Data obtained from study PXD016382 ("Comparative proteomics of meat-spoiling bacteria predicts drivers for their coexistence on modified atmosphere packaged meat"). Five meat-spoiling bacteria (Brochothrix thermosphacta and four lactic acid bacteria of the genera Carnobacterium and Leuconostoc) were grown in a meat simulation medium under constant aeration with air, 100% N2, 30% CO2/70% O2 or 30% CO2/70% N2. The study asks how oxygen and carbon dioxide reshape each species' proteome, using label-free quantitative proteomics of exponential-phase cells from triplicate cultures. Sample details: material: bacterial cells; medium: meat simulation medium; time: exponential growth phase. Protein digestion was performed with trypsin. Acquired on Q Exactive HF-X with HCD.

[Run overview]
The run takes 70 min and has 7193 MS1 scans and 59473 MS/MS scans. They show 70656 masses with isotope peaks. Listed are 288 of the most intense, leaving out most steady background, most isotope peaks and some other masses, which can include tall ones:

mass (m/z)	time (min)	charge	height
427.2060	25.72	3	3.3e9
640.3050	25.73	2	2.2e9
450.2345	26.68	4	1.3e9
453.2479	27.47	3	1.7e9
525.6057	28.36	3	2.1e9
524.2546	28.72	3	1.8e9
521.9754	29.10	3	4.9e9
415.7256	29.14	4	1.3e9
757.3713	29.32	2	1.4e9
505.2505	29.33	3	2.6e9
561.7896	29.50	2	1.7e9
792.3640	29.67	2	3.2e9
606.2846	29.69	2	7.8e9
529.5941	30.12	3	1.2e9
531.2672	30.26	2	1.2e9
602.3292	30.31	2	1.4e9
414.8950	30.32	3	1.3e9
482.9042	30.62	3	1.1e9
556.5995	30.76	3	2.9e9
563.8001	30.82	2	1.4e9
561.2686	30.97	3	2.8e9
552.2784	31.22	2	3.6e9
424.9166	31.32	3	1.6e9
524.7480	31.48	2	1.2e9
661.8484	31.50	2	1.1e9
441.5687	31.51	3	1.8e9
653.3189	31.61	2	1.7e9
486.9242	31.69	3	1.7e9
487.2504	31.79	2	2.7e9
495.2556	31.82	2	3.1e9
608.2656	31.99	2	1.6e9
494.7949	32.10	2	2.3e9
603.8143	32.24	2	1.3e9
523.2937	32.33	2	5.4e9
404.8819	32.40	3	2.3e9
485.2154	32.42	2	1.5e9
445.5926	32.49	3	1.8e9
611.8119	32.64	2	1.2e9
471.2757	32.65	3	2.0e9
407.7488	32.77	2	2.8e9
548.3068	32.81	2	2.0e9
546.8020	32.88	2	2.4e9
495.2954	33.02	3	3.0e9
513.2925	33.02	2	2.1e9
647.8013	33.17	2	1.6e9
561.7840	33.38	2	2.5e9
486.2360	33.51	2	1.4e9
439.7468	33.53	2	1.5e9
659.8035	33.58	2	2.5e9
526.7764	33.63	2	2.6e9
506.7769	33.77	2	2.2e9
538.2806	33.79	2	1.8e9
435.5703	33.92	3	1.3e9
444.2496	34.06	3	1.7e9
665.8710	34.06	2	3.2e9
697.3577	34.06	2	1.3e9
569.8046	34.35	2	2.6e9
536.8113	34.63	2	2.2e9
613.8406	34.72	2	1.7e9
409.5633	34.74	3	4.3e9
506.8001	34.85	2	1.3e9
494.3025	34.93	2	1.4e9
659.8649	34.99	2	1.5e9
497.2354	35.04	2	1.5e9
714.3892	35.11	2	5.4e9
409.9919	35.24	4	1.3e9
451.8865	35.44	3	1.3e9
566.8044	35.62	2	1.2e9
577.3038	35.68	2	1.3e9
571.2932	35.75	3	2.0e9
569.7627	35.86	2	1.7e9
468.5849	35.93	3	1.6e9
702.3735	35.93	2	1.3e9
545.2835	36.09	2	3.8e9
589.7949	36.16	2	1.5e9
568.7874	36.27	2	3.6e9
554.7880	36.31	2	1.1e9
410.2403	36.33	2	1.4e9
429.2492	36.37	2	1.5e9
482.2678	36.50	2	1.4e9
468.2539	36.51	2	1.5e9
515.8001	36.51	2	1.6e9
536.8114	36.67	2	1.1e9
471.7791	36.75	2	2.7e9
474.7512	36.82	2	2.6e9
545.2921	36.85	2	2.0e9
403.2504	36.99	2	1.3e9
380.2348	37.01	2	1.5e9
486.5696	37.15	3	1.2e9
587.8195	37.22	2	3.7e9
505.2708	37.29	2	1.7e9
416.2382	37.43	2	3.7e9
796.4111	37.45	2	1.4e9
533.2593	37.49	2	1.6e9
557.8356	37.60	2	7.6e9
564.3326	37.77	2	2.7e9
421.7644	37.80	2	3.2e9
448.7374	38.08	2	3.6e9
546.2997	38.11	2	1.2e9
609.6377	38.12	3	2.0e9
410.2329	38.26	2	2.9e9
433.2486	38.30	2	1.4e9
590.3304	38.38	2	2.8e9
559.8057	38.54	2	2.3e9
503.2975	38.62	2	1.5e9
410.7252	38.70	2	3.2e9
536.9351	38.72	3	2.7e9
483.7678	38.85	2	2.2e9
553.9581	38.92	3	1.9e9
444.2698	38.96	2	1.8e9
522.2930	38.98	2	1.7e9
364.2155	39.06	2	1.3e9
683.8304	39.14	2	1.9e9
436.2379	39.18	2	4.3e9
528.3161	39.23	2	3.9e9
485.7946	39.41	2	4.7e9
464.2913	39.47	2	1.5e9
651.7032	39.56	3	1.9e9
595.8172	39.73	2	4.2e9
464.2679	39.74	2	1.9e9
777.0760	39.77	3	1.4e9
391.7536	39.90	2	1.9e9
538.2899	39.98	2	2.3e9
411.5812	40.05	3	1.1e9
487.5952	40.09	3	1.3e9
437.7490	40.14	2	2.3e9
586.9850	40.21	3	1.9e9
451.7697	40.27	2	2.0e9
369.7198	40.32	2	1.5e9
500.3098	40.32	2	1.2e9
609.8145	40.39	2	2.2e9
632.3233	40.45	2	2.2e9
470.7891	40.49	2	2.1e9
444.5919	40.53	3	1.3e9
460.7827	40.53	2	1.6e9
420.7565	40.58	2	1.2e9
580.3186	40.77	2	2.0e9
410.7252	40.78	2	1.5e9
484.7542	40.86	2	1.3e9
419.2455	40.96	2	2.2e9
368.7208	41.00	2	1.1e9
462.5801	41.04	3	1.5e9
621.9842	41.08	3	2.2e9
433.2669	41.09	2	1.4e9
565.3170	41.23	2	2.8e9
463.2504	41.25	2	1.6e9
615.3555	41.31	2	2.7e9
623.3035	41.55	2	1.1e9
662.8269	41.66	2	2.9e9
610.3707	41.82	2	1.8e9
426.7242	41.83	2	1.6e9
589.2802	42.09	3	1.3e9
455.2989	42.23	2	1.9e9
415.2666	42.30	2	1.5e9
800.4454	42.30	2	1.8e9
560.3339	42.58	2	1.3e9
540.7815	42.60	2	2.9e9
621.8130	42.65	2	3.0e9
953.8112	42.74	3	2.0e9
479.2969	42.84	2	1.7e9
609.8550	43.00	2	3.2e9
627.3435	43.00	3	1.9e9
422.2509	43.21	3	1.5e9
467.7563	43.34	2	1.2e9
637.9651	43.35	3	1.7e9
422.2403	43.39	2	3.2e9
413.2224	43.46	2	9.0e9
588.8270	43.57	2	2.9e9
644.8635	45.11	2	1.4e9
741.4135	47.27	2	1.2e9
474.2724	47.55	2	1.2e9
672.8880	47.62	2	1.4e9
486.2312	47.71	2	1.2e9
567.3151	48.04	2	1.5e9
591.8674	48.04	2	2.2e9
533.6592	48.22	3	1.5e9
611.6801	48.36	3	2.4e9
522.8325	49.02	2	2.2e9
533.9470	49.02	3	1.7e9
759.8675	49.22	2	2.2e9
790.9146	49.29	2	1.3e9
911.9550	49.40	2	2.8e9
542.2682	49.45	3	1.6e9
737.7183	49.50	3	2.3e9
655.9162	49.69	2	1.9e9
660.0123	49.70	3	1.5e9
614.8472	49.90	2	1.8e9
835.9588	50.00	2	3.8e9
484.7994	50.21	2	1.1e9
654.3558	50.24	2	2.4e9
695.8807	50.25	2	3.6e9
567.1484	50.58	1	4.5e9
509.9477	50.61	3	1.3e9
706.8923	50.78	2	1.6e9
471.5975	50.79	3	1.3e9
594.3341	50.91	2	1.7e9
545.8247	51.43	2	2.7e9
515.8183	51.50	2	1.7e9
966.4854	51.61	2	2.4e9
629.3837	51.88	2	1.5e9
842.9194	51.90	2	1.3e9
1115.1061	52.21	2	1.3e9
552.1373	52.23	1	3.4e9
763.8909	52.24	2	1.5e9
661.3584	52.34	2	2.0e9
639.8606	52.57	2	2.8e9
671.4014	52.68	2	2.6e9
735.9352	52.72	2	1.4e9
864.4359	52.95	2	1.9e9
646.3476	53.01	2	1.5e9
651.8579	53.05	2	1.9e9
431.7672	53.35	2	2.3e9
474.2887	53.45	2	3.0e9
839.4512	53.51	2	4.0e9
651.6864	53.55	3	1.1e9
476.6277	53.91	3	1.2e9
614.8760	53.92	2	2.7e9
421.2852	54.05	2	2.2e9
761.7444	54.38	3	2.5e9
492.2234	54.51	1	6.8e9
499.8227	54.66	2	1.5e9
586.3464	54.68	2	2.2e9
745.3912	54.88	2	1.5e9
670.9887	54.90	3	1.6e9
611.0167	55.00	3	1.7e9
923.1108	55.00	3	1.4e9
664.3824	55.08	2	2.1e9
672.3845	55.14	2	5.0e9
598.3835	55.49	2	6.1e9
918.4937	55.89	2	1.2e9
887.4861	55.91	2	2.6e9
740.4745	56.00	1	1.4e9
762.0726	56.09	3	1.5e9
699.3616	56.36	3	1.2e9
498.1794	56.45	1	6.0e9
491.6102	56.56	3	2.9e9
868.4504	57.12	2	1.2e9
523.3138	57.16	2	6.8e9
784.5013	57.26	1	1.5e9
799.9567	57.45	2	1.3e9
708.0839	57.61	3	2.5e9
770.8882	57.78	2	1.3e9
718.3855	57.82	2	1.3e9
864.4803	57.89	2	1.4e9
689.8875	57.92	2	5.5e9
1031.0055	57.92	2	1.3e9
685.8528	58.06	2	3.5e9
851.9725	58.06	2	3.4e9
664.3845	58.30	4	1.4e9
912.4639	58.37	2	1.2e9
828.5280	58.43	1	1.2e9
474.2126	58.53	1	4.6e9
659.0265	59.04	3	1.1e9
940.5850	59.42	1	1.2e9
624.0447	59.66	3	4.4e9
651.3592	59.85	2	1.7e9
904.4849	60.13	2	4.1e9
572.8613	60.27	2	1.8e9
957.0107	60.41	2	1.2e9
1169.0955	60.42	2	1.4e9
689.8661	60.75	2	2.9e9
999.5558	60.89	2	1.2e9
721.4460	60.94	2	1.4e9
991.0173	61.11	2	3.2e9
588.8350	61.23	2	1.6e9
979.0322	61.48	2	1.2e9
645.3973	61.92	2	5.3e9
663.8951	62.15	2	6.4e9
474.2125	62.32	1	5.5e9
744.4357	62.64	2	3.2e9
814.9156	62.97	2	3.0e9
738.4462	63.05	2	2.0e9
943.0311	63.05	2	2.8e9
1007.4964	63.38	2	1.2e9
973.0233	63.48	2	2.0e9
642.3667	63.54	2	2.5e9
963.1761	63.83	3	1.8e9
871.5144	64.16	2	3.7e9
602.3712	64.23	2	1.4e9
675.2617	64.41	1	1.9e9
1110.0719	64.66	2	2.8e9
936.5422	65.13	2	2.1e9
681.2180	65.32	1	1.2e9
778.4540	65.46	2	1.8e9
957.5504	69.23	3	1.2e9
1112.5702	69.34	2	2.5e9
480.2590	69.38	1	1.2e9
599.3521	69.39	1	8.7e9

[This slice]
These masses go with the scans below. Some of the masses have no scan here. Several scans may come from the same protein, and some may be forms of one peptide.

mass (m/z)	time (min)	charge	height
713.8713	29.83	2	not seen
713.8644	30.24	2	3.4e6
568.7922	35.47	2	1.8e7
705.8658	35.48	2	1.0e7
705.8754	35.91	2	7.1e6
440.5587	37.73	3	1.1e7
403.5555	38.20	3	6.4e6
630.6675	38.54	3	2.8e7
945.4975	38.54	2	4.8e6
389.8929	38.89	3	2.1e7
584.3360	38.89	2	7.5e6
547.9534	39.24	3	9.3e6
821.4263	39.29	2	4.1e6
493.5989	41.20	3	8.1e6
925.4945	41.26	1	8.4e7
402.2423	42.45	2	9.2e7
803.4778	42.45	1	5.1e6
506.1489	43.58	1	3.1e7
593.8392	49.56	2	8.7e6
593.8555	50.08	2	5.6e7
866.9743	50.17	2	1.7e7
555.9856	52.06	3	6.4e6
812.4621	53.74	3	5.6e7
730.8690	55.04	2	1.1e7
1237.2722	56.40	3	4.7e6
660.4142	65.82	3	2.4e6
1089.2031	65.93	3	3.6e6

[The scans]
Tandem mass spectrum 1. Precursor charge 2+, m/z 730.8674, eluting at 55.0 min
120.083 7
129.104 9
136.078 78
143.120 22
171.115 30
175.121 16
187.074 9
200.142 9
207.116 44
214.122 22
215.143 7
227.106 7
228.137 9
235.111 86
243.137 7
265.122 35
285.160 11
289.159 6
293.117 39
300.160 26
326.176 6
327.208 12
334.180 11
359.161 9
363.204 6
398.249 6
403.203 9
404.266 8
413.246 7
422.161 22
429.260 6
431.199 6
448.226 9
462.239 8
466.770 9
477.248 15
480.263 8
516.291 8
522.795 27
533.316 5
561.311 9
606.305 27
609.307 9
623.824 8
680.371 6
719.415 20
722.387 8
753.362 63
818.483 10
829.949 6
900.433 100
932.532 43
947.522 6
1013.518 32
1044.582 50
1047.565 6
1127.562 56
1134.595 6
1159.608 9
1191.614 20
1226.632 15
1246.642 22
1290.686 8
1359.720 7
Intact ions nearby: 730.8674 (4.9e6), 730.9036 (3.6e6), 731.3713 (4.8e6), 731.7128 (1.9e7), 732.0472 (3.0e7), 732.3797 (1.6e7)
Peptide matches:
- YAVNLFFENSTR (confidence 0.90)
From: Aspartate carbamoyltransferase (pyrB, A0A2R8A043)
Explained peaks: y7 at 900.43, b2 at 235.11, Imm-Y at 136.08, y6 at 753.36, y9 at 1127.56, a2 at 207.12, y8 at 1013.52, int VN at 214.12, y1 at 175.12, y10 at 1226.63, y4 at 477.25, b3 at 334.18, int AVN at 285.16, b4 at 448.23, int NL at 228.14, b5 at 561.31, int NL-CO at 200.14, Imm-F at 120.08, b4-NH3 at 431.20, y3 at 363.20, a5 at 533.32
Further peaks fit a co-eluting peptide: AVVGSDPLLEFGTR (2+), giving b2 at 171.12, b4 at 327.21, y4 at 480.26, y5 at 609.31, y8 at 932.53, y9 at 1047.57, y10 at 1134.60, y11 at 1191.61, y12 at 1290.69

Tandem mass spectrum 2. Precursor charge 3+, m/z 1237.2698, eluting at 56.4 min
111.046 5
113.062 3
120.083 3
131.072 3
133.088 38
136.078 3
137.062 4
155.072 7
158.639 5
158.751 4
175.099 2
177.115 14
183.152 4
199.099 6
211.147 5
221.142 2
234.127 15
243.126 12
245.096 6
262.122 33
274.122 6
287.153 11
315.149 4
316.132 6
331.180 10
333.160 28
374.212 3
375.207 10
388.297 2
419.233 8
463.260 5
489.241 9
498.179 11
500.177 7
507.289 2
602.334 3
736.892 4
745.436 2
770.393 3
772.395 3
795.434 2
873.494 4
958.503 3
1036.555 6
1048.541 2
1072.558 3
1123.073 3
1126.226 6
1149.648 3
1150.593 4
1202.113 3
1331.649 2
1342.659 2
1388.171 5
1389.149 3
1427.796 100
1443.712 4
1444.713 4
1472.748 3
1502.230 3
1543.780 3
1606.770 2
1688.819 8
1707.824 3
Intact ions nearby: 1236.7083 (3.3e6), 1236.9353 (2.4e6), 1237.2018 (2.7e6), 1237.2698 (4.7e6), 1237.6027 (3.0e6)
Peptide matches:
- NFAPLYDINEESATGTSNGALAC(+57.02)YLYQQNDLKK isolated at M+1 (confidence 0.90)
From: Phenazine biosynthesis protein PhzF (CKN69_03265, A0A7Z8D049)
Explained peaks: b2 at 262.12, b3 at 333.16, a2 at 234.13, int PLYD at 489.24, y30^2 at 1688.82, b2-NH3 at 245.10, y8 at 1036.56, b3-NH3 at 316.13, y30^3 at 1126.23, y25^2 at 1388.17, y26^2 at 1444.71, y7 at 873.49, b3-H2O at 315.15, Imm-F at 120.08, y27^2 at 1502.23, y11 at 1472.75, int PLY at 374.21, Imm-Y at 136.08, y19^2 at 1072.56, y9 at 1149.65, y12 at 1543.78, y12^2 at 772.40, y20^2 at 1123.07, y22^2 at 1202.11, y6 at 745.44, b9 at 1048.54, y3 at 388.30

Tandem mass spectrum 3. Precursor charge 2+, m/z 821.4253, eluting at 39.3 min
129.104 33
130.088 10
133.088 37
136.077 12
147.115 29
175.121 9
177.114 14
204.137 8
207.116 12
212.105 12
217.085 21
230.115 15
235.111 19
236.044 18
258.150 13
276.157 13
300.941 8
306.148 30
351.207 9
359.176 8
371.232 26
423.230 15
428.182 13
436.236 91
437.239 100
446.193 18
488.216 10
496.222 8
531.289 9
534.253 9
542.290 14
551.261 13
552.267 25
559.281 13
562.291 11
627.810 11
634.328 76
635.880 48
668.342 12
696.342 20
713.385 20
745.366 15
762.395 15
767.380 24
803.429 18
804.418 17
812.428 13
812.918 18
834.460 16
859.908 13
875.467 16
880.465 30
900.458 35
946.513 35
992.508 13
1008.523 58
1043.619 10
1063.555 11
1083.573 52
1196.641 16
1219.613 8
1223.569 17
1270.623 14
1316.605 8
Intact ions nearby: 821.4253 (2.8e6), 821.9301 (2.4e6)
Peptide matches:
- SETQLHALQPNFEK (confidence 0.99)
From: Phenazine biosynthesis protein PhzF (CKN69_03265, A0A7Z8D049)
Explained peaks: y5 at 634.33, b9 at 1008.52, y9 at 1083.57, y8 at 946.51, y1-H2O at 129.10, b8 at 880.47, y1 at 147.12, b7 at 767.38, b2 at 217.09, y12^2 at 713.39, b6 at 696.34, b4 at 446.19, precursor-NH3^2 at 812.92, y7 at 875.47, y6-NH3 at 745.37, y3 at 423.23, y6 at 762.40, y9^2 at 542.29, y2-H2O at 258.15, y2 at 276.16, b4-H2O at 428.18, precursor-H2O^2 at 812.43, b5 at 559.28, a6 at 668.34, y1-NH3 at 130.09, b11 at 1219.61, int PNF at 359.18
Further peaks fit a co-eluting peptide: AYALC(+57.02)ATETVSEAQK (2+), giving b2 at 235.11, b3 at 306.15, y5 at 562.29, y9 at 992.51, y11 at 1223.57

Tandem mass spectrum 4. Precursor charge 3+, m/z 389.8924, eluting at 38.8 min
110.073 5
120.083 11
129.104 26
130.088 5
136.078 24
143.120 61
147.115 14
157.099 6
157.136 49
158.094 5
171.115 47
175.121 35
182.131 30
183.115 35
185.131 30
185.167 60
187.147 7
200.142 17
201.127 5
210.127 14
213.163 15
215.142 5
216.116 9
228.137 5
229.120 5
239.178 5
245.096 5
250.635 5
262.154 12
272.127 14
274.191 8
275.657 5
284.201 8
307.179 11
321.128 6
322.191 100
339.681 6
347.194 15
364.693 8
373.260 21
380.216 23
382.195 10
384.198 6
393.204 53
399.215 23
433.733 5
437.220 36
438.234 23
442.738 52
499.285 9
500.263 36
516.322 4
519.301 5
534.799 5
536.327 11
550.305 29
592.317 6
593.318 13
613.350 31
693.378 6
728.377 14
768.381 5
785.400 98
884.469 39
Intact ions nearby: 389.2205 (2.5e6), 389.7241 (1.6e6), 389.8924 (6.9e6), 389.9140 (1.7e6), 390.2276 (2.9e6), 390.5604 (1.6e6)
Peptide matches:
- VAIVGDLTHSR (confidence 0.99)
From: Aspartate carbamoyltransferase (pyrB, A0A2R8A043)
Explained peaks: y7 at 785.40, a2 at 143.12, int IV-CO at 185.17, y7^2 at 393.20, y8^2 at 442.74, int AI-CO at 157.14, b2 at 171.12, y8 at 884.47, y4 at 500.26, y1 at 175.12, y5 at 613.35, int AI at 185.13, int VG-CO at 129.10, y3 at 399.22, int IV at 213.16, y6 at 728.38, int VGD at 272.13, y2 at 262.15, y5^2 at 307.18, y9^2 at 499.29, y6^2 at 364.69, b3 at 284.20, int LT-CO at 187.15, int VG at 157.10, y7-H2O^2 at 384.20, int DL at 229.12, int LT at 215.14, y4^2 at 250.64, y8-H2O^2 at 433.73, y7-NH3 at 768.38, y1-NH3 at 158.09, int DL-CO at 201.13, Imm-H at 110.07, y10^2 at 534.80

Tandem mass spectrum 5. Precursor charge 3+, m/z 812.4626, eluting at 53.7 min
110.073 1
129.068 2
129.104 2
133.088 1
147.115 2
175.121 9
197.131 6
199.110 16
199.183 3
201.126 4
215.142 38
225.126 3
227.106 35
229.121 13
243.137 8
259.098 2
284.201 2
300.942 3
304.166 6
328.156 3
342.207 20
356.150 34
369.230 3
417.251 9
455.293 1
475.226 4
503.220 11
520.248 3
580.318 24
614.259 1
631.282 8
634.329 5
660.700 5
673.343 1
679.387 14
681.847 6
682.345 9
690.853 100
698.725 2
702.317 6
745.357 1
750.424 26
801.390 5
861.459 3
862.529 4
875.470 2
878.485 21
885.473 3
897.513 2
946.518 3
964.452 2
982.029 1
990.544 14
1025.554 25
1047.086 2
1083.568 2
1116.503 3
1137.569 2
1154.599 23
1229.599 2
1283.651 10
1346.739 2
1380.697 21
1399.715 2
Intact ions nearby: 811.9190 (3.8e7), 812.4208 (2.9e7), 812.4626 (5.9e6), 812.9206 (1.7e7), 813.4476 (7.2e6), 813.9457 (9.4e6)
Peptide matches:
- DLLIPIKSETQLHALQPNFEK isolated at M+1 (confidence 0.90)
From: Phenazine biosynthesis protein PhzF (CKN69_03265, A0A7Z8D049)
Explained peaks: b3 at 342.21, y17^2 at 990.54, b2 at 229.12, y5 at 634.33, a2 at 201.13, y4-NH3 at 520.25, y8 at 946.52, y15^2 at 885.47, y1-H2O at 129.10, y7 at 875.47, y9 at 1083.57, y18^2 at 1047.09, y1 at 147.12, y17-NH3^2 at 982.03, Imm-H at 110.07, b4 at 455.29, y6-NH3 at 745.36

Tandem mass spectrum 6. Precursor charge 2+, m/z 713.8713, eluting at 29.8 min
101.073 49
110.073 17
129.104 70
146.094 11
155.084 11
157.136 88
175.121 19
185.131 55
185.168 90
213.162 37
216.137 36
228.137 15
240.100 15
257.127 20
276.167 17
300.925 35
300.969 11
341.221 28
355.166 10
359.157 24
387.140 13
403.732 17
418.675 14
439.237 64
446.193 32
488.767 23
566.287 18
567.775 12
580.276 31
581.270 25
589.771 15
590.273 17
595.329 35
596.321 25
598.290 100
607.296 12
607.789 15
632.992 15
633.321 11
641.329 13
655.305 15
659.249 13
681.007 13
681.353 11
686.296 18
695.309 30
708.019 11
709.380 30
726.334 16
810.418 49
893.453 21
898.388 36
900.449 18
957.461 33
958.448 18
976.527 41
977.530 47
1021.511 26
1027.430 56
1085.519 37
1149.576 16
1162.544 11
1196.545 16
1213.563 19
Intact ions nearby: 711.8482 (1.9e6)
Peptide matches:
- IVQQM(+15.99)TNGVYTR isolated at M+1 (confidence 0.99)
From: Aspartate carbamoyltransferase (pyrB, A0A2R8A043)
Explained peaks: y10-H2O^2 at 598.29, a2 at 185.17, y3 at 439.24, y7 at 810.42, Imm-Q at 101.07, y9 at 1085.52, b2 at 213.16, y5 at 595.33, y8 at 957.46, y6 at 709.38, b3 at 341.22, y8-CH4SO at 893.45, y10 at 1213.56, y1 at 175.12, y2 at 276.17, y10-CH4SO at 1149.58, y10-NH3 at 1196.55, y10^2 at 607.30

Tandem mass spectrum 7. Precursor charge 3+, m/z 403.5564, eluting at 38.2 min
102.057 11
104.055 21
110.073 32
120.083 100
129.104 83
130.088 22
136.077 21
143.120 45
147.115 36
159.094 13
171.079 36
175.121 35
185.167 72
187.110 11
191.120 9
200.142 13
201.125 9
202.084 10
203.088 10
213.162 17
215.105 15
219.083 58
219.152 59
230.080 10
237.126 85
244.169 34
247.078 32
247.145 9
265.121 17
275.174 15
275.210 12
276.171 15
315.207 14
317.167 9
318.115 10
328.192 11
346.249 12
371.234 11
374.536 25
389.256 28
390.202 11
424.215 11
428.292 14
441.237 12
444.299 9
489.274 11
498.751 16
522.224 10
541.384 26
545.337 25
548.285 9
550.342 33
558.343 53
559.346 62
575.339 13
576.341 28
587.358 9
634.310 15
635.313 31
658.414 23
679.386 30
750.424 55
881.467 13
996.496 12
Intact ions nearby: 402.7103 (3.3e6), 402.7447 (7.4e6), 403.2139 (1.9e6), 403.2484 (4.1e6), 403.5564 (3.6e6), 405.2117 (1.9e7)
Peptide matches:
- IVMDEAKGFAK (confidence 0.80)
- IVDMEAKGFAK (confidence 0.15)
The order of two neighbouring residues is in doubt.
From: Putative pyruvate oxidase, thiamin-dependent, FAD-binding (BTBSAS_160025, A0A2X0Q197, Brochothrix thermosphacta), if the peptide is right
Explained peaks (best match): Imm-F at 120.08, y1-H2O at 129.10, a2 at 185.17, y7 at 750.42, y1 at 147.12, y5 at 550.34, y1-NH3 at 130.09, Imm-M at 104.06, b2 at 213.16, y9^2 at 498.75, y2-H2O at 200.14, y9 at 996.50, Imm-E at 102.06, y10^2 at 548.29, y2-NH3 at 201.13

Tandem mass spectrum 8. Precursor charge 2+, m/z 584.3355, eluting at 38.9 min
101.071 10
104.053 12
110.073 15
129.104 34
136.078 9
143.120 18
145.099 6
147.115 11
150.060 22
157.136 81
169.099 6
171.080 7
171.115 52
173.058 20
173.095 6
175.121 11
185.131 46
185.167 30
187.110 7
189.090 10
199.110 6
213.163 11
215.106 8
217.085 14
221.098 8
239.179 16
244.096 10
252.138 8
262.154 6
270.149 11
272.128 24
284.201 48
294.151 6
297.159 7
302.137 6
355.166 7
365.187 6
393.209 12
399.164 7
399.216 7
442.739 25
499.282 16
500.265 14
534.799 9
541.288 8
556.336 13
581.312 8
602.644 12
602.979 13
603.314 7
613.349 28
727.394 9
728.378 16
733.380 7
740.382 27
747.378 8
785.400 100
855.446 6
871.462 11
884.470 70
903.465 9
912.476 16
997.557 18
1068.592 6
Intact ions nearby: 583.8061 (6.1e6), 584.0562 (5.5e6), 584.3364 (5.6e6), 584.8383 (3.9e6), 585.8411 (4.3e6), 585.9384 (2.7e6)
Same neutral mass as scan 4, at another charge and at about the same time. The peaks in common include that scan's y4, y5, y6, y7, y8, y8^2, y9^2 and y10^2.
Peptide matches:
- VAIVGDLTHSR (confidence 0.99)
From: Aspartate carbamoyltransferase (pyrB, A0A2R8A043)
Explained peaks: y7 at 785.40, int AI-CO at 157.14, y8 at 884.47, b2 at 171.12, b3 at 284.20, int AI at 185.13, int IV-CO at 185.17, y5 at 613.35, y8^2 at 442.74, int VGD at 272.13, int GD at 173.06, a2 at 143.12, y9 at 997.56, y6 at 728.38, y9^2 at 499.28, Imm-H at 110.07, y4 at 500.27, int IV at 213.16, y1 at 175.12, y10^2 at 534.80, y3 at 399.22, y2 at 262.15, y10 at 1068.59

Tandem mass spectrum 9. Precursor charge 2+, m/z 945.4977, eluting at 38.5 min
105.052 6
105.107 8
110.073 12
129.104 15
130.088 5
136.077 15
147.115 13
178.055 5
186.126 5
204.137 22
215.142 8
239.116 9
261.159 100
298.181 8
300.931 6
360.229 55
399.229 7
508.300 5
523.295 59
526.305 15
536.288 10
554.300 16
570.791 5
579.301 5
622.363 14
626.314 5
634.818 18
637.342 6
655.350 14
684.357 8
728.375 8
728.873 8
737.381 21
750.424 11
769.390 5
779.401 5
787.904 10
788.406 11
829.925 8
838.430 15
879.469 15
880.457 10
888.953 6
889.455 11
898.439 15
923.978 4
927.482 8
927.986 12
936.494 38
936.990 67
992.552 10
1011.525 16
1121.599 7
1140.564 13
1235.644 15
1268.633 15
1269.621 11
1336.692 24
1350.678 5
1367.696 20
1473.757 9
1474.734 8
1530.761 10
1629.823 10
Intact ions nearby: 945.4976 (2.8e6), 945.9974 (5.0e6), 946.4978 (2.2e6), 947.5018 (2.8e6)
Peptide matches:
- LTTTHTNEIEQVYVGGK (confidence 0.99)
From: Phenazine biosynthesis protein PhzF (CKN69_03265, A0A7Z8D049)
Explained peaks: y3 at 261.16, precursor-NH3^2 at 936.99, y5 at 523.30, y4 at 360.23, precursor-H2O^2 at 936.49, y12 at 1336.69, y2 at 204.14, y13^2 at 737.38, b12 at 1367.70, b11^2 at 634.82, b9 at 1011.53, b5 at 554.30, y8 at 879.47, y11 at 1235.64, y1-H2O at 129.10, Imm-Y at 136.08, y15^2 at 838.43, b11 at 1268.63, a5 at 526.31, b8 at 898.44, b6 at 655.35, y6 at 622.36, b10 at 1140.56, y1 at 147.12, Imm-H at 110.07, y14^2 13C at 788.41, y7 at 750.42, y16^2 13C at 889.46, b5-H2O at 536.29, b13 at 1530.76, y14^2 at 787.90, b14 at 1629.82, y9 at 992.55, int TH at 239.12, y13 at 1473.76, y13-NH3^2 at 728.87, b3-H2O at 298.18, b2 at 215.14, b12^2 at 684.36, y13-H2O^2 at 728.38, b4-H2O at 399.23, y10 at 1121.60, b6-H2O at 637.34, y16^2 at 888.95, y1-NH3 at 130.09, y2-H2O at 186.13, b12-NH3 at 1350.68, b7 at 769.39, b10^2 at 570.79

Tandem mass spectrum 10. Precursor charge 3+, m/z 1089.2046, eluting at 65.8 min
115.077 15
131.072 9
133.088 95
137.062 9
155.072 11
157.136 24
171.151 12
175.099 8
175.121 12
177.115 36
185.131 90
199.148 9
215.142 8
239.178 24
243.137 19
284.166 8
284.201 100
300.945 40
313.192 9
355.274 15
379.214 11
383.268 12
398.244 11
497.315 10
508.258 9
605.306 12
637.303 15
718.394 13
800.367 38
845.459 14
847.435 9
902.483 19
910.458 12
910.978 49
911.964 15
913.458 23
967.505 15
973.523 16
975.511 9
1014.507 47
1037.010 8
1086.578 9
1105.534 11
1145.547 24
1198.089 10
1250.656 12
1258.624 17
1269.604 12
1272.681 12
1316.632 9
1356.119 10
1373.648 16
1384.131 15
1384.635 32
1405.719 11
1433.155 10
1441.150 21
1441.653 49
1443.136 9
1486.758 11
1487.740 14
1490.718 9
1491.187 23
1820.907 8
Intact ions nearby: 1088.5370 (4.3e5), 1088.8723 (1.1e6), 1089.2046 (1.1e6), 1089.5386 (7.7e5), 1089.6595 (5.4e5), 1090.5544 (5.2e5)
Peptide matches:
- LAVVNGGDGSGQHPSQ(+0.98)C(+57.02)LLDLMTIYEEFGR isolated at M+1 (confidence 0.80)
- LAVVNGGDGSGQHPSQC(+57.02)LLDLMTIYEEFGR isolated at M+2 (confidence 0.05)
- another sequence or form (confidence 0.15)
Either deamidation, or the instrument picked a heavier isotope.
From: Aspartate carbamoyltransferase (pyrB, A0A2R8A043)
Explained peaks (best match): b3 at 284.20, b2 at 185.13, y26^2 at 1441.65, y8 at 1014.51, y6 at 800.37, y25^2 at 1384.64, y9 at 1145.55, a2 at 157.14, y7 at 913.46, y27^2 at 1491.19, y10 at 1258.62, y11 at 1373.65, y5 at 637.30, a4 at 355.27, b4 at 383.27, int VV-CO at 171.15, y1 at 175.12, y3 at 379.21, y18^2 at 1105.53, y12 at 1486.76, y24^2 at 1356.12, y20^2 at 1198.09, y26-NH3^2 at 1433.16, b5 at 497.32, int VV at 199.15, y4 at 508.26, int VVN at 313.19, int TI at 215.14, y17^2 at 1037.01

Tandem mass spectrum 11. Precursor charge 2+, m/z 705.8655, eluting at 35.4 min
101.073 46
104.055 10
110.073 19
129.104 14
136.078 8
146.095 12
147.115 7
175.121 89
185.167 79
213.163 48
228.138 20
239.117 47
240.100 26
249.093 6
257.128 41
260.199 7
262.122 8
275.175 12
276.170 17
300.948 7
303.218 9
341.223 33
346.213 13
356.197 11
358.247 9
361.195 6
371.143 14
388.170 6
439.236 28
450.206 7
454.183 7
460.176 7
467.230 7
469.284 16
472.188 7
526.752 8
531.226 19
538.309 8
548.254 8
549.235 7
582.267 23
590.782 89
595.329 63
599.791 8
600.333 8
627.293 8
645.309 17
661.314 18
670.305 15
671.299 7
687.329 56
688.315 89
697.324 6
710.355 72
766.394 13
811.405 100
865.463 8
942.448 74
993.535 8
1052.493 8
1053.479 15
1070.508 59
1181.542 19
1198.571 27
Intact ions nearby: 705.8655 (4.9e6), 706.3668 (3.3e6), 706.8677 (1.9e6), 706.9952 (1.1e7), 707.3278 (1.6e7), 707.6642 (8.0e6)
Peptide matches:
- IVQQMTN(+0.98)GVYTR (confidence 0.99)
From: Aspartate carbamoyltransferase (pyrB, A0A2R8A043)
Explained peaks: y7 at 811.41, y1 at 175.12, y10-H2O^2 at 590.78, a2 at 185.17, y8 at 942.45, y6 at 710.36, y5 at 595.33, y9 at 1070.51, b2 at 213.16, Imm-Q at 101.07, int QQ at 257.13, b3 at 341.22, y3 at 439.24, y10 at 1198.57, int VQ at 228.14, y10-NH3 at 1181.54, y2 at 276.17, b4 at 469.28, y9-NH3 at 1053.48, int VQQ at 356.20, Imm-M at 104.06, y9-H2O at 1052.49, y9-H2O^2 at 526.75, Imm-Y at 136.08, y10^2 at 599.79, y4 at 538.31, int QQM at 388.17

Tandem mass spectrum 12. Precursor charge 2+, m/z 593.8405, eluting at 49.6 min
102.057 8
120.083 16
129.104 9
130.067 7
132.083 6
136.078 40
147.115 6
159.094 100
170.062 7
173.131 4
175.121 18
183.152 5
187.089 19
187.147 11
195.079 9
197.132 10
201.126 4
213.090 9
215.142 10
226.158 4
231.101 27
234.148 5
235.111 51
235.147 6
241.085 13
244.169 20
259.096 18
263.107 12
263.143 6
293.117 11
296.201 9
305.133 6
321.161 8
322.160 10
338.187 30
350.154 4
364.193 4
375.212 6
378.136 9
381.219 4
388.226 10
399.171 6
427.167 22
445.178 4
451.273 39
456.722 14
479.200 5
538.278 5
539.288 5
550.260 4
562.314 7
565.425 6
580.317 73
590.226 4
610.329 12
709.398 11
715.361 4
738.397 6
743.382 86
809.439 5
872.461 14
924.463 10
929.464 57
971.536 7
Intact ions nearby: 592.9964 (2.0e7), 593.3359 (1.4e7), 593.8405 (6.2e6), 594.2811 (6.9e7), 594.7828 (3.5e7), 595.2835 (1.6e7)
Peptide matches:
- LTVYVASAFSK isolated at M+1 (confidence 0.98)
From: Phenazine biosynthesis protein PhzF (CKN69_03265, A0A7Z8D049)
Explained peaks: Imm-Y at 136.08, Imm-F at 120.08, y8 at 872.46, y6 at 610.33, y7 at 709.40, a2 at 187.15, b2-H2O at 197.13, b2 at 215.14, b3-H2O at 296.20, y1-H2O at 129.10, y9 at 971.54, y1 at 147.12, y5 at 539.29, y2 at 234.15, y3 at 381.22, y3-NH3 at 364.19

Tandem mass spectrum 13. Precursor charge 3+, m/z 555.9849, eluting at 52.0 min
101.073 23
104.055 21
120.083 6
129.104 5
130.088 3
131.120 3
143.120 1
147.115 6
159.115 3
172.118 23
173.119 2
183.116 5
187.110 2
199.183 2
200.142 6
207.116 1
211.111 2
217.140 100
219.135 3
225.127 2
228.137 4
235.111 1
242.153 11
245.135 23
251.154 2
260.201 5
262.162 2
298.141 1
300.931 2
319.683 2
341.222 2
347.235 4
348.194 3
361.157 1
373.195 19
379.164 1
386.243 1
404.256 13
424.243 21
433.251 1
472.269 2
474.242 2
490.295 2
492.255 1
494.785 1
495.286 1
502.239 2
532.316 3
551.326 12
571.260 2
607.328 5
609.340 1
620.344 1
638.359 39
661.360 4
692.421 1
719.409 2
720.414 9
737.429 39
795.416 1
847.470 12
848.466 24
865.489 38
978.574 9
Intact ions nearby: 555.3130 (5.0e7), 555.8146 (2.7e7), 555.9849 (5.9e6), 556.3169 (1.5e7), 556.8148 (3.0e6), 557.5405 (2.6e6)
Peptide matches:
- LHLENLVSVEALSNK (confidence 0.90)
From: Aspartate carbamoyltransferase (pyrB, A0A2R8A043)
Explained peaks: y8 at 847.47, b6 at 720.41, y1 at 147.12, b5 at 607.33, y1-H2O at 129.10, y6 at 661.36, y5 at 532.32, y3 at 348.19, y1-NH3 at 130.09, b2 at 251.15, b9-NH3^2 13C at 495.29, b9-NH3^2 at 494.79, a6 at 692.42
Further peaks fit a co-eluting peptide: MLQVSFGSLK (2+), giving b2 at 245.14, y2 at 260.20, y3 at 347.24, b3 at 373.20, y4 at 404.26, y5 at 551.33, y6 at 638.36, y7 at 737.43, y8 at 865.49, y9 at 978.57

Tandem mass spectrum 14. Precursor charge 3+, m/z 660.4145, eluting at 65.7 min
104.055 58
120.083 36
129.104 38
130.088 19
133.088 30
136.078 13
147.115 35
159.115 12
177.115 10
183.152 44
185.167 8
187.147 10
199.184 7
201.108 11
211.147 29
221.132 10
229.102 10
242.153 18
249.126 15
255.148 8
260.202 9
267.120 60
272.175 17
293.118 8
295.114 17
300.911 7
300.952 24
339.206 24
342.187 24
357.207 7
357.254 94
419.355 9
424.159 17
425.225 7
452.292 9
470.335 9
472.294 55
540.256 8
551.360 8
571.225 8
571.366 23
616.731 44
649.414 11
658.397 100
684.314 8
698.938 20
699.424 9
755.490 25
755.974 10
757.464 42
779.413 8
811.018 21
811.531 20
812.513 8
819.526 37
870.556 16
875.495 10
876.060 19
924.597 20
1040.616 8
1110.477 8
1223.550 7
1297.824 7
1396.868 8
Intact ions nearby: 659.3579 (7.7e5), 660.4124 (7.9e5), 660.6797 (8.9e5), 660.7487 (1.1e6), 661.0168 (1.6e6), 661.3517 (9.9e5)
Peptide matches:
- MPIQIVSTGLKDLLIPIK (confidence 0.99)
From: Phenazine biosynthesis protein PhzF (CKN69_03265, A0A7Z8D049)
Explained peaks: y3 at 357.25, Imm-M at 104.06, y17^3 at 616.73, y1-H2O at 129.10, y15^2 at 819.53, y1 at 147.12, y14^2 at 755.49, int PIQ at 339.21, b3 at 342.19, y15-NH3^2 at 811.02, y7 at 811.53, y17^2 at 924.60, y13^2 at 698.94, y16^2 at 876.06, y1-NH3 at 130.09, a2 at 201.11, y12^2 at 649.41, b2 at 229.10, int PIQI at 452.29, y2 at 260.20, y4 at 470.34, y13 at 1396.87, int PIQIV at 551.36, y12 at 1297.82

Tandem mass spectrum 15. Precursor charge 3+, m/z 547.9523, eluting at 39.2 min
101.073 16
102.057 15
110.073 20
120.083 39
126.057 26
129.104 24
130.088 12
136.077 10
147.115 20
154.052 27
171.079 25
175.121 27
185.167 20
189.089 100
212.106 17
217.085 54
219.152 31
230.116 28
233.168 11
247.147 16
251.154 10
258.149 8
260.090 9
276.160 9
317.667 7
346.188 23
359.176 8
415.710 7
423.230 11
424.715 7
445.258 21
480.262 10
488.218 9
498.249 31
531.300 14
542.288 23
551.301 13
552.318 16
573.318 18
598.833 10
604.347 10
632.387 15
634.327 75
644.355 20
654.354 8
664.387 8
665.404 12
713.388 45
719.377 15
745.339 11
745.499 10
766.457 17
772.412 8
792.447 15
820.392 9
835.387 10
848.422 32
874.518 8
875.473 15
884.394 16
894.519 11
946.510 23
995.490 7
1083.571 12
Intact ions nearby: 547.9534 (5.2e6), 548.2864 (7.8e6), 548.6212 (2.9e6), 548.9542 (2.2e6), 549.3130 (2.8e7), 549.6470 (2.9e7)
Same neutral mass as scan 3, at another charge and at about the same time. Recurring here: that scan's y2, y3, y5, y7, y8, y9, y9^2 and y12^2.
Peptide matches:
- SETQLHALQPNFEK (confidence 0.99)
From: Phenazine biosynthesis protein PhzF (CKN69_03265, A0A7Z8D049)
Explained peaks: a2 at 189.09, y5 at 634.33, b2 at 217.09, y12^2 at 713.39, Imm-F at 120.08, int TQ at 230.12, y1-H2O at 129.10, y9^2 at 542.29, y8 at 946.51, y1 at 147.12, Imm-H at 110.07, int PN at 212.11, Imm-Q at 101.07, Imm-E at 102.06, y7 at 875.47, y9 at 1083.57, y1-NH3 at 130.09, y3 at 423.23, int TQLH at 480.26, int LH at 251.15, y10^2 at 598.83, y2 at 276.16, int PNFE at 488.22, y2-H2O at 258.15, int PNF at 359.18, y11-NH3^2 at 654.35, y5^2 at 317.67
Further peaks fit a co-eluting peptide: SDGATLYITR (2+), giving y1 at 175.12, b3 at 260.09, y4 at 552.32, y5 at 665.40, y6 at 766.46, y8 at 894.52

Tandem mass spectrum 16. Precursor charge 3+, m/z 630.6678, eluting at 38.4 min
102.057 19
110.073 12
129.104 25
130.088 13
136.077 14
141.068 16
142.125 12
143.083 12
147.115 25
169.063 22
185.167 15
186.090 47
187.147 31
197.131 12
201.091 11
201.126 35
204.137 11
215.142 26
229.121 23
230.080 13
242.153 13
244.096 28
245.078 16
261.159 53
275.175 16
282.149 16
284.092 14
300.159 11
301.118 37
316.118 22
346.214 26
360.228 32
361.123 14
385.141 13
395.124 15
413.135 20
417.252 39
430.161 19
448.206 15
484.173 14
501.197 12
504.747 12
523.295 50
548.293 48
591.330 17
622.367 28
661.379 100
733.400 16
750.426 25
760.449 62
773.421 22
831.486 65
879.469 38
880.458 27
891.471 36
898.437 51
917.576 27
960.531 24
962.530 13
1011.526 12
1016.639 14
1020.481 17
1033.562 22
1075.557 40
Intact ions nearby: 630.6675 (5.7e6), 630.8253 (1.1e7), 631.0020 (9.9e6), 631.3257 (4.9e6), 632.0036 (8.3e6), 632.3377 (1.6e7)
Same neutral mass as scan 9, at another charge and at about the same time. Recurring here: that scan's y1, y2, y3, y4, y5, y6, y7 and y8.
Peptide matches:
- LTTTHTNEIEQVYVGGK (confidence 0.99)
From: Phenazine biosynthesis protein PhzF (CKN69_03265, A0A7Z8D049)
Explained peaks: y3 at 261.16, b8 at 898.44, y5 at 523.30, y8 at 879.47, y4 at 360.23, a2 at 187.15, y6 at 622.37, b2 at 215.14, y7 at 750.43, y1 at 147.12, y1-H2O at 129.10, Imm-E at 102.06, y7-NH3 at 733.40, Imm-Y at 136.08, y1-NH3 at 130.09, Imm-H at 110.07, b2-H2O at 197.13, b9 at 1011.53, y2 at 204.14
Further peaks fit a co-eluting peptide: ANDEAVLMAAQK (2+), giving b2 at 186.09, y2 at 275.18, b3 at 301.12, y3 at 346.21, y4 at 417.25, b4 at 430.16, b5 at 501.20, y5 at 548.29, y6 at 661.38, y7 at 760.45, y8 at 831.49, y9 at 960.53, y10 at 1075.56

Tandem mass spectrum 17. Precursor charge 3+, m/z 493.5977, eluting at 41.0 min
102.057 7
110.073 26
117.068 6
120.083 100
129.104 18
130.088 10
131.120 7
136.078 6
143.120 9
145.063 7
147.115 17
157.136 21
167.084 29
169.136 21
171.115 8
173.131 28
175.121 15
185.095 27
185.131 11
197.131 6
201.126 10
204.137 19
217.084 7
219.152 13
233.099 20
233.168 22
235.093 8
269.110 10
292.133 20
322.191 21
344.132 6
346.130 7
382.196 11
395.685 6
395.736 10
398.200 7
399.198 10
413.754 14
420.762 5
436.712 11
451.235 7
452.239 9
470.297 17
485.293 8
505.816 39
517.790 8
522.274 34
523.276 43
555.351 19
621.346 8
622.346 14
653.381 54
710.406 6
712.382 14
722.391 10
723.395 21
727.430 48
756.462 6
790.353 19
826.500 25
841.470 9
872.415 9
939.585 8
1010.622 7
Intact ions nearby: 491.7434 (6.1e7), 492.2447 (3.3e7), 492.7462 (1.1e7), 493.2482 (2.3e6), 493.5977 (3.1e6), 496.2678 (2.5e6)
Peptide matches:
- EMAIIMHPAPVNR (confidence 0.50)
- another sequence or form (confidence 0.50)
From: Aspartate carbamoyltransferase (pyrB, A0A2R8A043), if the peptide is right
Explained peaks: y6 at 653.38, Imm-H at 110.07, a2 at 233.10, y1 at 175.12, y9^2 at 517.79, a1 at 102.06

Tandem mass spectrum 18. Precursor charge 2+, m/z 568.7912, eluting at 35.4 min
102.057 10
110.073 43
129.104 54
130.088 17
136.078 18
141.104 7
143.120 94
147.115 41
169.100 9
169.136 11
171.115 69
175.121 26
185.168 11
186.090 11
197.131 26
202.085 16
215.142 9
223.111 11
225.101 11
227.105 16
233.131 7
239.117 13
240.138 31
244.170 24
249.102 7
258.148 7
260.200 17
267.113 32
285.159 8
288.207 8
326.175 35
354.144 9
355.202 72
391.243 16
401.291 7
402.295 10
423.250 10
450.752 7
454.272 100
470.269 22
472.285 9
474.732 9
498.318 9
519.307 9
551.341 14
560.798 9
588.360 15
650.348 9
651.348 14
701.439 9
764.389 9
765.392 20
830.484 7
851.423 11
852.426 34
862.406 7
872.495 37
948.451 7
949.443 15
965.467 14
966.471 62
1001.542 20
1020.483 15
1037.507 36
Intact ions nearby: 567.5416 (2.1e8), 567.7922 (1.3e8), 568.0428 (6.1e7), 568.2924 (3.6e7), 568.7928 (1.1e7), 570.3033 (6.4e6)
Peptide matches:
- VANSNMQMLK isolated at M+1 (confidence 0.99)
From: Aspartate carbamoyltransferase (pyrB, A0A2R8A043)
Explained peaks: a2 at 143.12, b2 at 171.12, y8 13C at 966.47, y1-H2O at 129.10, y1 at 147.12, y7 13C at 852.43, y6 13C at 765.39, y1-NH3 at 130.09, y2 at 260.20, y3 at 391.24, y8 at 965.47, y5 13C at 651.35, y7 at 851.42, y5 at 650.35, y6 at 764.39, y4 at 519.31, b3 at 285.16

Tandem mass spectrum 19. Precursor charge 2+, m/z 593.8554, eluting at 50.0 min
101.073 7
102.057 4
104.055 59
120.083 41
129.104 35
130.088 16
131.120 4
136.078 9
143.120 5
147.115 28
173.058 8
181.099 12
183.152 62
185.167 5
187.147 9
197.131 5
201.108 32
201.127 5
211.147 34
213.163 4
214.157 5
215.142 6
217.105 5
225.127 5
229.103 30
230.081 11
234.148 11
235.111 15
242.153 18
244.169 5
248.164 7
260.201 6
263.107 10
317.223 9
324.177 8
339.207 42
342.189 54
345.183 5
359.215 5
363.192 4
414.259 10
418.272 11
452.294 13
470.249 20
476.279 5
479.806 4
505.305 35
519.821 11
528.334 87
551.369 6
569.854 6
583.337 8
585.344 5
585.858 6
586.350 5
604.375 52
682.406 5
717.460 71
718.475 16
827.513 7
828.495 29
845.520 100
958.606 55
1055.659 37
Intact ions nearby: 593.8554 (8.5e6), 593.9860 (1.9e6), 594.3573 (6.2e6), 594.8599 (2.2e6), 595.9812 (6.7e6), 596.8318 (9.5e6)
Relative to scan 14, this peptide measures about 792.53 Da lighter. Shared peaks include that scan's b2, b3, y1 and y2. Shifted by that mass, divided by the ion's charge: that scan's y12 to 505.31 (y5 here), y16^2 to 479.81 (y9^2 here), y17^2 to 528.33 (y10^2 here).
Peptide matches:
- MPIQIVSTGLK (confidence 0.99)
From: Phenazine biosynthesis protein PhzF (CKN69_03265, A0A7Z8D049)
Explained peaks: y8 at 845.52, y10^2 at 528.33, y7 at 717.46, int PI-CO at 183.15, Imm-M at 104.06, y9 at 958.61, b3 at 342.19, y6 at 604.38, int PIQ at 339.21, y10 at 1055.66, y5 at 505.31, y1-H2O at 129.10, int PI at 211.15, a2 at 201.11, b2 at 229.10, y8-NH3 at 828.50, y1 at 147.12, b4 at 470.25, int IQ at 242.15, y1-NH3 at 130.09, int PIQI at 452.29, y4 at 418.27, y10-NH3^2 at 519.82, y8-H2O^2 at 414.26, y3 at 317.22, b3-H2O at 324.18, b5 at 583.34, Imm-Q at 101.07, y8-H2O at 827.51, y2 at 260.20, int IQ-CO at 214.16, b6 at 682.41, precursor-NH3^2 at 585.34, int IV-CO at 185.17, int VSTG at 345.18, int IV at 213.16, y9^2 at 479.81

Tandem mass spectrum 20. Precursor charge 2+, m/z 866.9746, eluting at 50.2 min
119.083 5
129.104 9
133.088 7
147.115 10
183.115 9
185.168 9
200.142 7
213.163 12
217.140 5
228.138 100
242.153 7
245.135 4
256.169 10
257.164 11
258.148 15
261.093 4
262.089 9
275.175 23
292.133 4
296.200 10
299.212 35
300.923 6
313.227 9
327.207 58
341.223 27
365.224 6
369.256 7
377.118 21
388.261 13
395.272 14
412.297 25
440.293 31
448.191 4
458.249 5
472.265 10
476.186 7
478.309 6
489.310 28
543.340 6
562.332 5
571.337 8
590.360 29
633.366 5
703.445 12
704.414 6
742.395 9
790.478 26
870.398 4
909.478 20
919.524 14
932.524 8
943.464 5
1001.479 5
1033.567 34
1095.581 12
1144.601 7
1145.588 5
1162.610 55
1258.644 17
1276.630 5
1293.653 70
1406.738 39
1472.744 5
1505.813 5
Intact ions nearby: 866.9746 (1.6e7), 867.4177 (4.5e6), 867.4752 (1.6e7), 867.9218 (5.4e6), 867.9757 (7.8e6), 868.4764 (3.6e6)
Peptide matches:
- AGVVLMENESLTTIQK (confidence 0.99)
From: Phenazine biosynthesis protein PhzF (CKN69_03265, A0A7Z8D049)
Explained peaks: b3 at 228.14, y11 at 1293.65, b4 at 327.21, y10 at 1162.61, y12 at 1406.74, a4 at 299.21, y9 at 1033.57, b5 at 440.29, y5 at 590.36, y4 at 489.31, y7 at 790.48, a5 at 412.30, y2 at 275.18, y2-NH3 at 258.15, y8 at 919.52, y3 at 388.26, int VL at 213.16, y6 at 703.45, y2-H2O at 257.16, y1 at 147.12, int GVV at 256.17, y1-H2O at 129.10, int VL-CO at 185.17, b6 at 571.34, int GVVL at 369.26, y10-H2O at 1144.60, int IQ at 242.15, a3 at 200.14, a6 at 543.34, y11-NH3 at 1276.63, int LM-CO at 217.14, y13 at 1505.81, y10-NH3 at 1145.59, b9 at 943.46, int LM at 245.14, int ME at 261.09

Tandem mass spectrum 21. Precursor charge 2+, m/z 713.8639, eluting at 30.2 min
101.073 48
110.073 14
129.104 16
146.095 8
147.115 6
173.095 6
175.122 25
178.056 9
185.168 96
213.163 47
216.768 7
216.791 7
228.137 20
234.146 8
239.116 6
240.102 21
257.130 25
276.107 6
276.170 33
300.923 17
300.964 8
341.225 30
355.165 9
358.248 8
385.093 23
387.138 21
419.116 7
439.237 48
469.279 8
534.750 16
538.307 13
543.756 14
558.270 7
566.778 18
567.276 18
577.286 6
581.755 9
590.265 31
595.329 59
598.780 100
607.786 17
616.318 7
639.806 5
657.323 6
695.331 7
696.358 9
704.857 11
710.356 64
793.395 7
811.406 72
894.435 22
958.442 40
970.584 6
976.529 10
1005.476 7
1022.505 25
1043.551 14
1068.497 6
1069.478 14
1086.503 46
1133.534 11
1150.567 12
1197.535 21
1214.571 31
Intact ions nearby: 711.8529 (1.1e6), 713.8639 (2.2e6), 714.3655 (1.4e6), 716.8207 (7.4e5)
Against scan 11, the neutral mass is about 16.00 Da heavier. Shared peaks include that scan's b4, y1, y2, y3, y4, y5, y6 and y7. Shifted by that mass, divided by the ion's charge: scan 11's y8 to 958.44, y9 to 1086.50, y10 to 1214.57, y10^2 to 607.79.
Peptide matches:
- IVQQM(+15.99)TN(+0.98)GVYTR (confidence 0.99)
From: Aspartate carbamoyltransferase (pyrB, A0A2R8A043)
Explained peaks: y10-H2O^2 at 598.78, a2 at 185.17, y7 at 811.41, y6 at 710.36, y5 at 595.33, y3 at 439.24, Imm-Q at 101.07, b2 at 213.16, y9 at 1086.50, y8 at 958.44, y2 at 276.17, y10 at 1214.57, b3 at 341.23, y9-CH4SO at 1022.51, int QQ at 257.13, y1 at 175.12, y10-NH3 at 1197.54, int VQ at 228.14, y10^2 at 607.79, y9-H2O^2 at 534.75, y9^2 at 543.76, y9-NH3 at 1069.48, y4 at 538.31, y10-CH4SO at 1150.57, precursor-H2O^2 at 704.86, b4 at 469.28, b5 at 616.32, y7-H2O at 793.40, y11^2 at 657.32, y9-H2O at 1068.50, int QM(+15.99) at 276.11

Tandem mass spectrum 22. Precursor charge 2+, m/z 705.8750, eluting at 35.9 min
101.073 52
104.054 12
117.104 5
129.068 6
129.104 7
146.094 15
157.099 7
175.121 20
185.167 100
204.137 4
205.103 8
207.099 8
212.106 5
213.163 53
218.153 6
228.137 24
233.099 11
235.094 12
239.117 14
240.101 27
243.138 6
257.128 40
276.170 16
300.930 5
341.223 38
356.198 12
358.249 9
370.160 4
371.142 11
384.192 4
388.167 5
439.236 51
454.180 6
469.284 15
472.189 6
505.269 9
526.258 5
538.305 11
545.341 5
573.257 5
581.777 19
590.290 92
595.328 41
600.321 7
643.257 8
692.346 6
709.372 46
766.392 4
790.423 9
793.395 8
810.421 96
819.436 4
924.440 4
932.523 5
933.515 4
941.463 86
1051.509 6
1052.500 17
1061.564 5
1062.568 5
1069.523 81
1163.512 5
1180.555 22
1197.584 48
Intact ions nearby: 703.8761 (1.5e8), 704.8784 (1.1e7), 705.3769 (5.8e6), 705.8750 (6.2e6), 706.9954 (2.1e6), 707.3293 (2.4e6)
Peptide matches:
- IVQQMTNGVYTR isolated at M+1 (confidence 0.99)
From: Aspartate carbamoyltransferase (pyrB, A0A2R8A043)
Explained peaks: a2 at 185.17, y7 at 810.42, y10-H2O^2 at 590.29, y8 at 941.46, y9 at 1069.52, b2 at 213.16, Imm-Q at 101.07, y3 at 439.24, y10 at 1197.58, y6 at 709.37, y5 at 595.33, int QQ at 257.13, b3 at 341.22, int VQ at 228.14, y10-NH3 at 1180.56, y1 at 175.12, y9-NH3 at 1052.50, y2 at 276.17, b4 at 469.28, int VQQ at 356.20, Imm-M at 104.05, int MT at 233.10, y4 at 538.31, int MT-CO at 205.10, y7-NH3 at 793.40, int GV-CO at 129.10, b5 at 600.32, int GV at 157.10, y9-H2O at 1051.51, y6-NH3 at 692.35, int QQM at 388.17, y9-H2O^2 at 526.26, y8-NH3 at 924.44

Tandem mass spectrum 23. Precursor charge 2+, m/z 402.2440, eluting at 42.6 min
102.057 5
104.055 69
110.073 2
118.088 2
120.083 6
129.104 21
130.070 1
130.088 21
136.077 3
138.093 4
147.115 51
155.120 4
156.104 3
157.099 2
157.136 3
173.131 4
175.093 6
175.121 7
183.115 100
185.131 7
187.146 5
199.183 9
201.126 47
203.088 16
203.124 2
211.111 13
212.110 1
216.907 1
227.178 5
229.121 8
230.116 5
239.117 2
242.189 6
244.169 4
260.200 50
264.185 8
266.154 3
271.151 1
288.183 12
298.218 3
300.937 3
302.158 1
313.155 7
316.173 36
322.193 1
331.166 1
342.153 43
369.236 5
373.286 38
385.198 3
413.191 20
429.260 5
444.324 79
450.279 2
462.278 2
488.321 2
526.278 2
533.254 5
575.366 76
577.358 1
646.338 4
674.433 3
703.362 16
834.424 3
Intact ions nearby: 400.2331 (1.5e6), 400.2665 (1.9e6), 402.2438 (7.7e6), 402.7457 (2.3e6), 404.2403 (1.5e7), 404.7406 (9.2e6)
Peptide matches:
- EVMALIK (confidence 0.98)
From: Aspartate carbamoyltransferase (pyrB, A0A2R8A043)
Explained peaks: y4 at 444.32, y5 at 575.37, Imm-M at 104.06, y1 at 147.12, y2 at 260.20, a2 at 201.13, b3-H2O at 342.15, y3 at 373.29, int MAL at 316.17, y1-H2O at 129.10, y1-NH3 at 130.09, b4-H2O at 413.19, int MA at 203.09, b2-H2O at 211.11, y5^2 at 288.18, int LI-CO at 199.18, b2 at 229.12, int AL at 185.13, y2-H2O at 242.19, int MA-CO at 175.09, a1 at 102.06, int MALI at 429.26, int LI at 227.18, y6 at 674.43, int ALI at 298.22, int AL-CO at 157.14, b5-H2O at 526.28, int VMA at 302.16

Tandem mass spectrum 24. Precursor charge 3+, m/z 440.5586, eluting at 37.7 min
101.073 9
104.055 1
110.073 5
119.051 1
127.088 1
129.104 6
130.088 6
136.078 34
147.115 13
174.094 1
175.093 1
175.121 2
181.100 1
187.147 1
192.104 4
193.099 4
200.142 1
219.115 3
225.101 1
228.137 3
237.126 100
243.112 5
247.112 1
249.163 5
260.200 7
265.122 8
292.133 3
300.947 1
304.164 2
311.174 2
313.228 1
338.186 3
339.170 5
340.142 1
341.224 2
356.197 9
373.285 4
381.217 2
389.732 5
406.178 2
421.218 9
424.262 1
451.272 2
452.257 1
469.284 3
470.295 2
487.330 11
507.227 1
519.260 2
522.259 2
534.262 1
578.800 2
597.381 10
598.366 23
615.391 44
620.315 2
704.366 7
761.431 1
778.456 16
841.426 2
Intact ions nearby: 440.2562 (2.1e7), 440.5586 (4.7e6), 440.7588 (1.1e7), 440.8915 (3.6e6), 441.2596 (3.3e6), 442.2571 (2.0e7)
Peptide matches:
- YLAMHGLTEER (confidence 0.99)
From: Aspartate carbamoyltransferase (pyrB, A0A2R8A043)
Explained peaks: Imm-Y at 136.08, y7^2 at 421.22, y6 at 704.37, a2 at 249.16, Imm-H at 110.07, y7 at 841.43, y9^2 at 522.26, y2 at 304.16, y10^2 at 578.80, y1 at 175.12, Imm-M at 104.06, y4 at 534.26
Further peaks fit a co-eluting peptide: TYQNLLK (2+), giving y1 at 147.12, y2 at 260.20, b2 at 265.12, y3 at 373.29, y4 at 487.33, b4 at 507.23, y5 at 615.39, b5 at 620.32, y6 at 778.46

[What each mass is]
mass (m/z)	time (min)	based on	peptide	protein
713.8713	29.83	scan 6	IVQQM(+15.99)TNGVYTR isolated at M+1	pyrB
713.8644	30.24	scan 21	IVQQM(+15.99)TN(+0.98)GVYTR	pyrB
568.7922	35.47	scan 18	VANSNMQMLK isolated at M+1	pyrB
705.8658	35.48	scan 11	IVQQMTN(+0.98)GVYTR	pyrB
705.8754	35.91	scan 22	IVQQMTNGVYTR isolated at M+1	pyrB
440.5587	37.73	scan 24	YLAMHGLTEER	pyrB
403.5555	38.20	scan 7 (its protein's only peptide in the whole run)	IVMDEAKGFAK (uncertain)	Putative pyruvate oxidase, thiamin-dependent, FAD-binding (A0A2X0Q197), if the peptide is right (rests on one peptide)
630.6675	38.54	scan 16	LTTTHTNEIEQVYVGGK	Phenazine biosynthesis protein PhzF (A0A7Z8D049)
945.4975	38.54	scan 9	LTTTHTNEIEQVYVGGK	Phenazine biosynthesis protein PhzF (A0A7Z8D049)
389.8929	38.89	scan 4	VAIVGDLTHSR	pyrB
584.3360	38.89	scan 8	VAIVGDLTHSR	pyrB
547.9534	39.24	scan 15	SETQLHALQPNFEK	Phenazine biosynthesis protein PhzF (A0A7Z8D049)
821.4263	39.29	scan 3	SETQLHALQPNFEK	Phenazine biosynthesis protein PhzF (A0A7Z8D049)
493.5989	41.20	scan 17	EMAIIMHPAPVNR (uncertain)	pyrB, if the peptide is right
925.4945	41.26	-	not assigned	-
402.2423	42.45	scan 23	EVMALIK	pyrB
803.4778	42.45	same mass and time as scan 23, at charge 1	EVMALIK	pyrB
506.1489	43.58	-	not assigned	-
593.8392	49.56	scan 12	LTVYVASAFSK isolated at M+1	Phenazine biosynthesis protein PhzF (A0A7Z8D049)
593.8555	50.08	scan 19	MPIQIVSTGLK	Phenazine biosynthesis protein PhzF (A0A7Z8D049)
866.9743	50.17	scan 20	AGVVLMENESLTTIQK	Phenazine biosynthesis protein PhzF (A0A7Z8D049)
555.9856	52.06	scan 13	LHLENLVSVEALSNK	pyrB
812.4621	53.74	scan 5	DLLIPIKSETQLHALQPNFEK isolated at M+1	Phenazine biosynthesis protein PhzF (A0A7Z8D049)
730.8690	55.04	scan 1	YAVNLFFENSTR	pyrB
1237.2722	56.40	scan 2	NFAPLYDINEESATGTSNGALAC(+57.02)YLYQQNDLKK isolated at M+1	Phenazine biosynthesis protein PhzF (A0A7Z8D049)
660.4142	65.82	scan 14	MPIQIVSTGLKDLLIPIK	Phenazine biosynthesis protein PhzF (A0A7Z8D049)
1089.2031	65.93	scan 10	LAVVNGGDGSGQHPSQ(+0.98)C(+57.02)LLDLMTIYEEFGR isolated at M+1 (uncertain)	pyrB

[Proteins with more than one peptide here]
- Scans 1, 4, 6, 8, 10, 11, 13, 18, 21, 22, 23 and 24: 8 peptides of Aspartate carbamoyltransferase (pyrB, A0A2R8A043). These scans cover residues 8-29, 47-58, 126-155, 161-181, 240-250 and 284-295 of its 303 residues. Scan 17 may belong here too.
- Scans 2, 3, 5, 9, 12, 14, 15, 16, 19 and 20: 8 peptides of Phenazine biosynthesis protein PhzF (CKN69_03265, A0A7Z8D049). These scans cover residues 3-13, 21-36, 144-175, 202-234 and 255-271 of its 282 residues.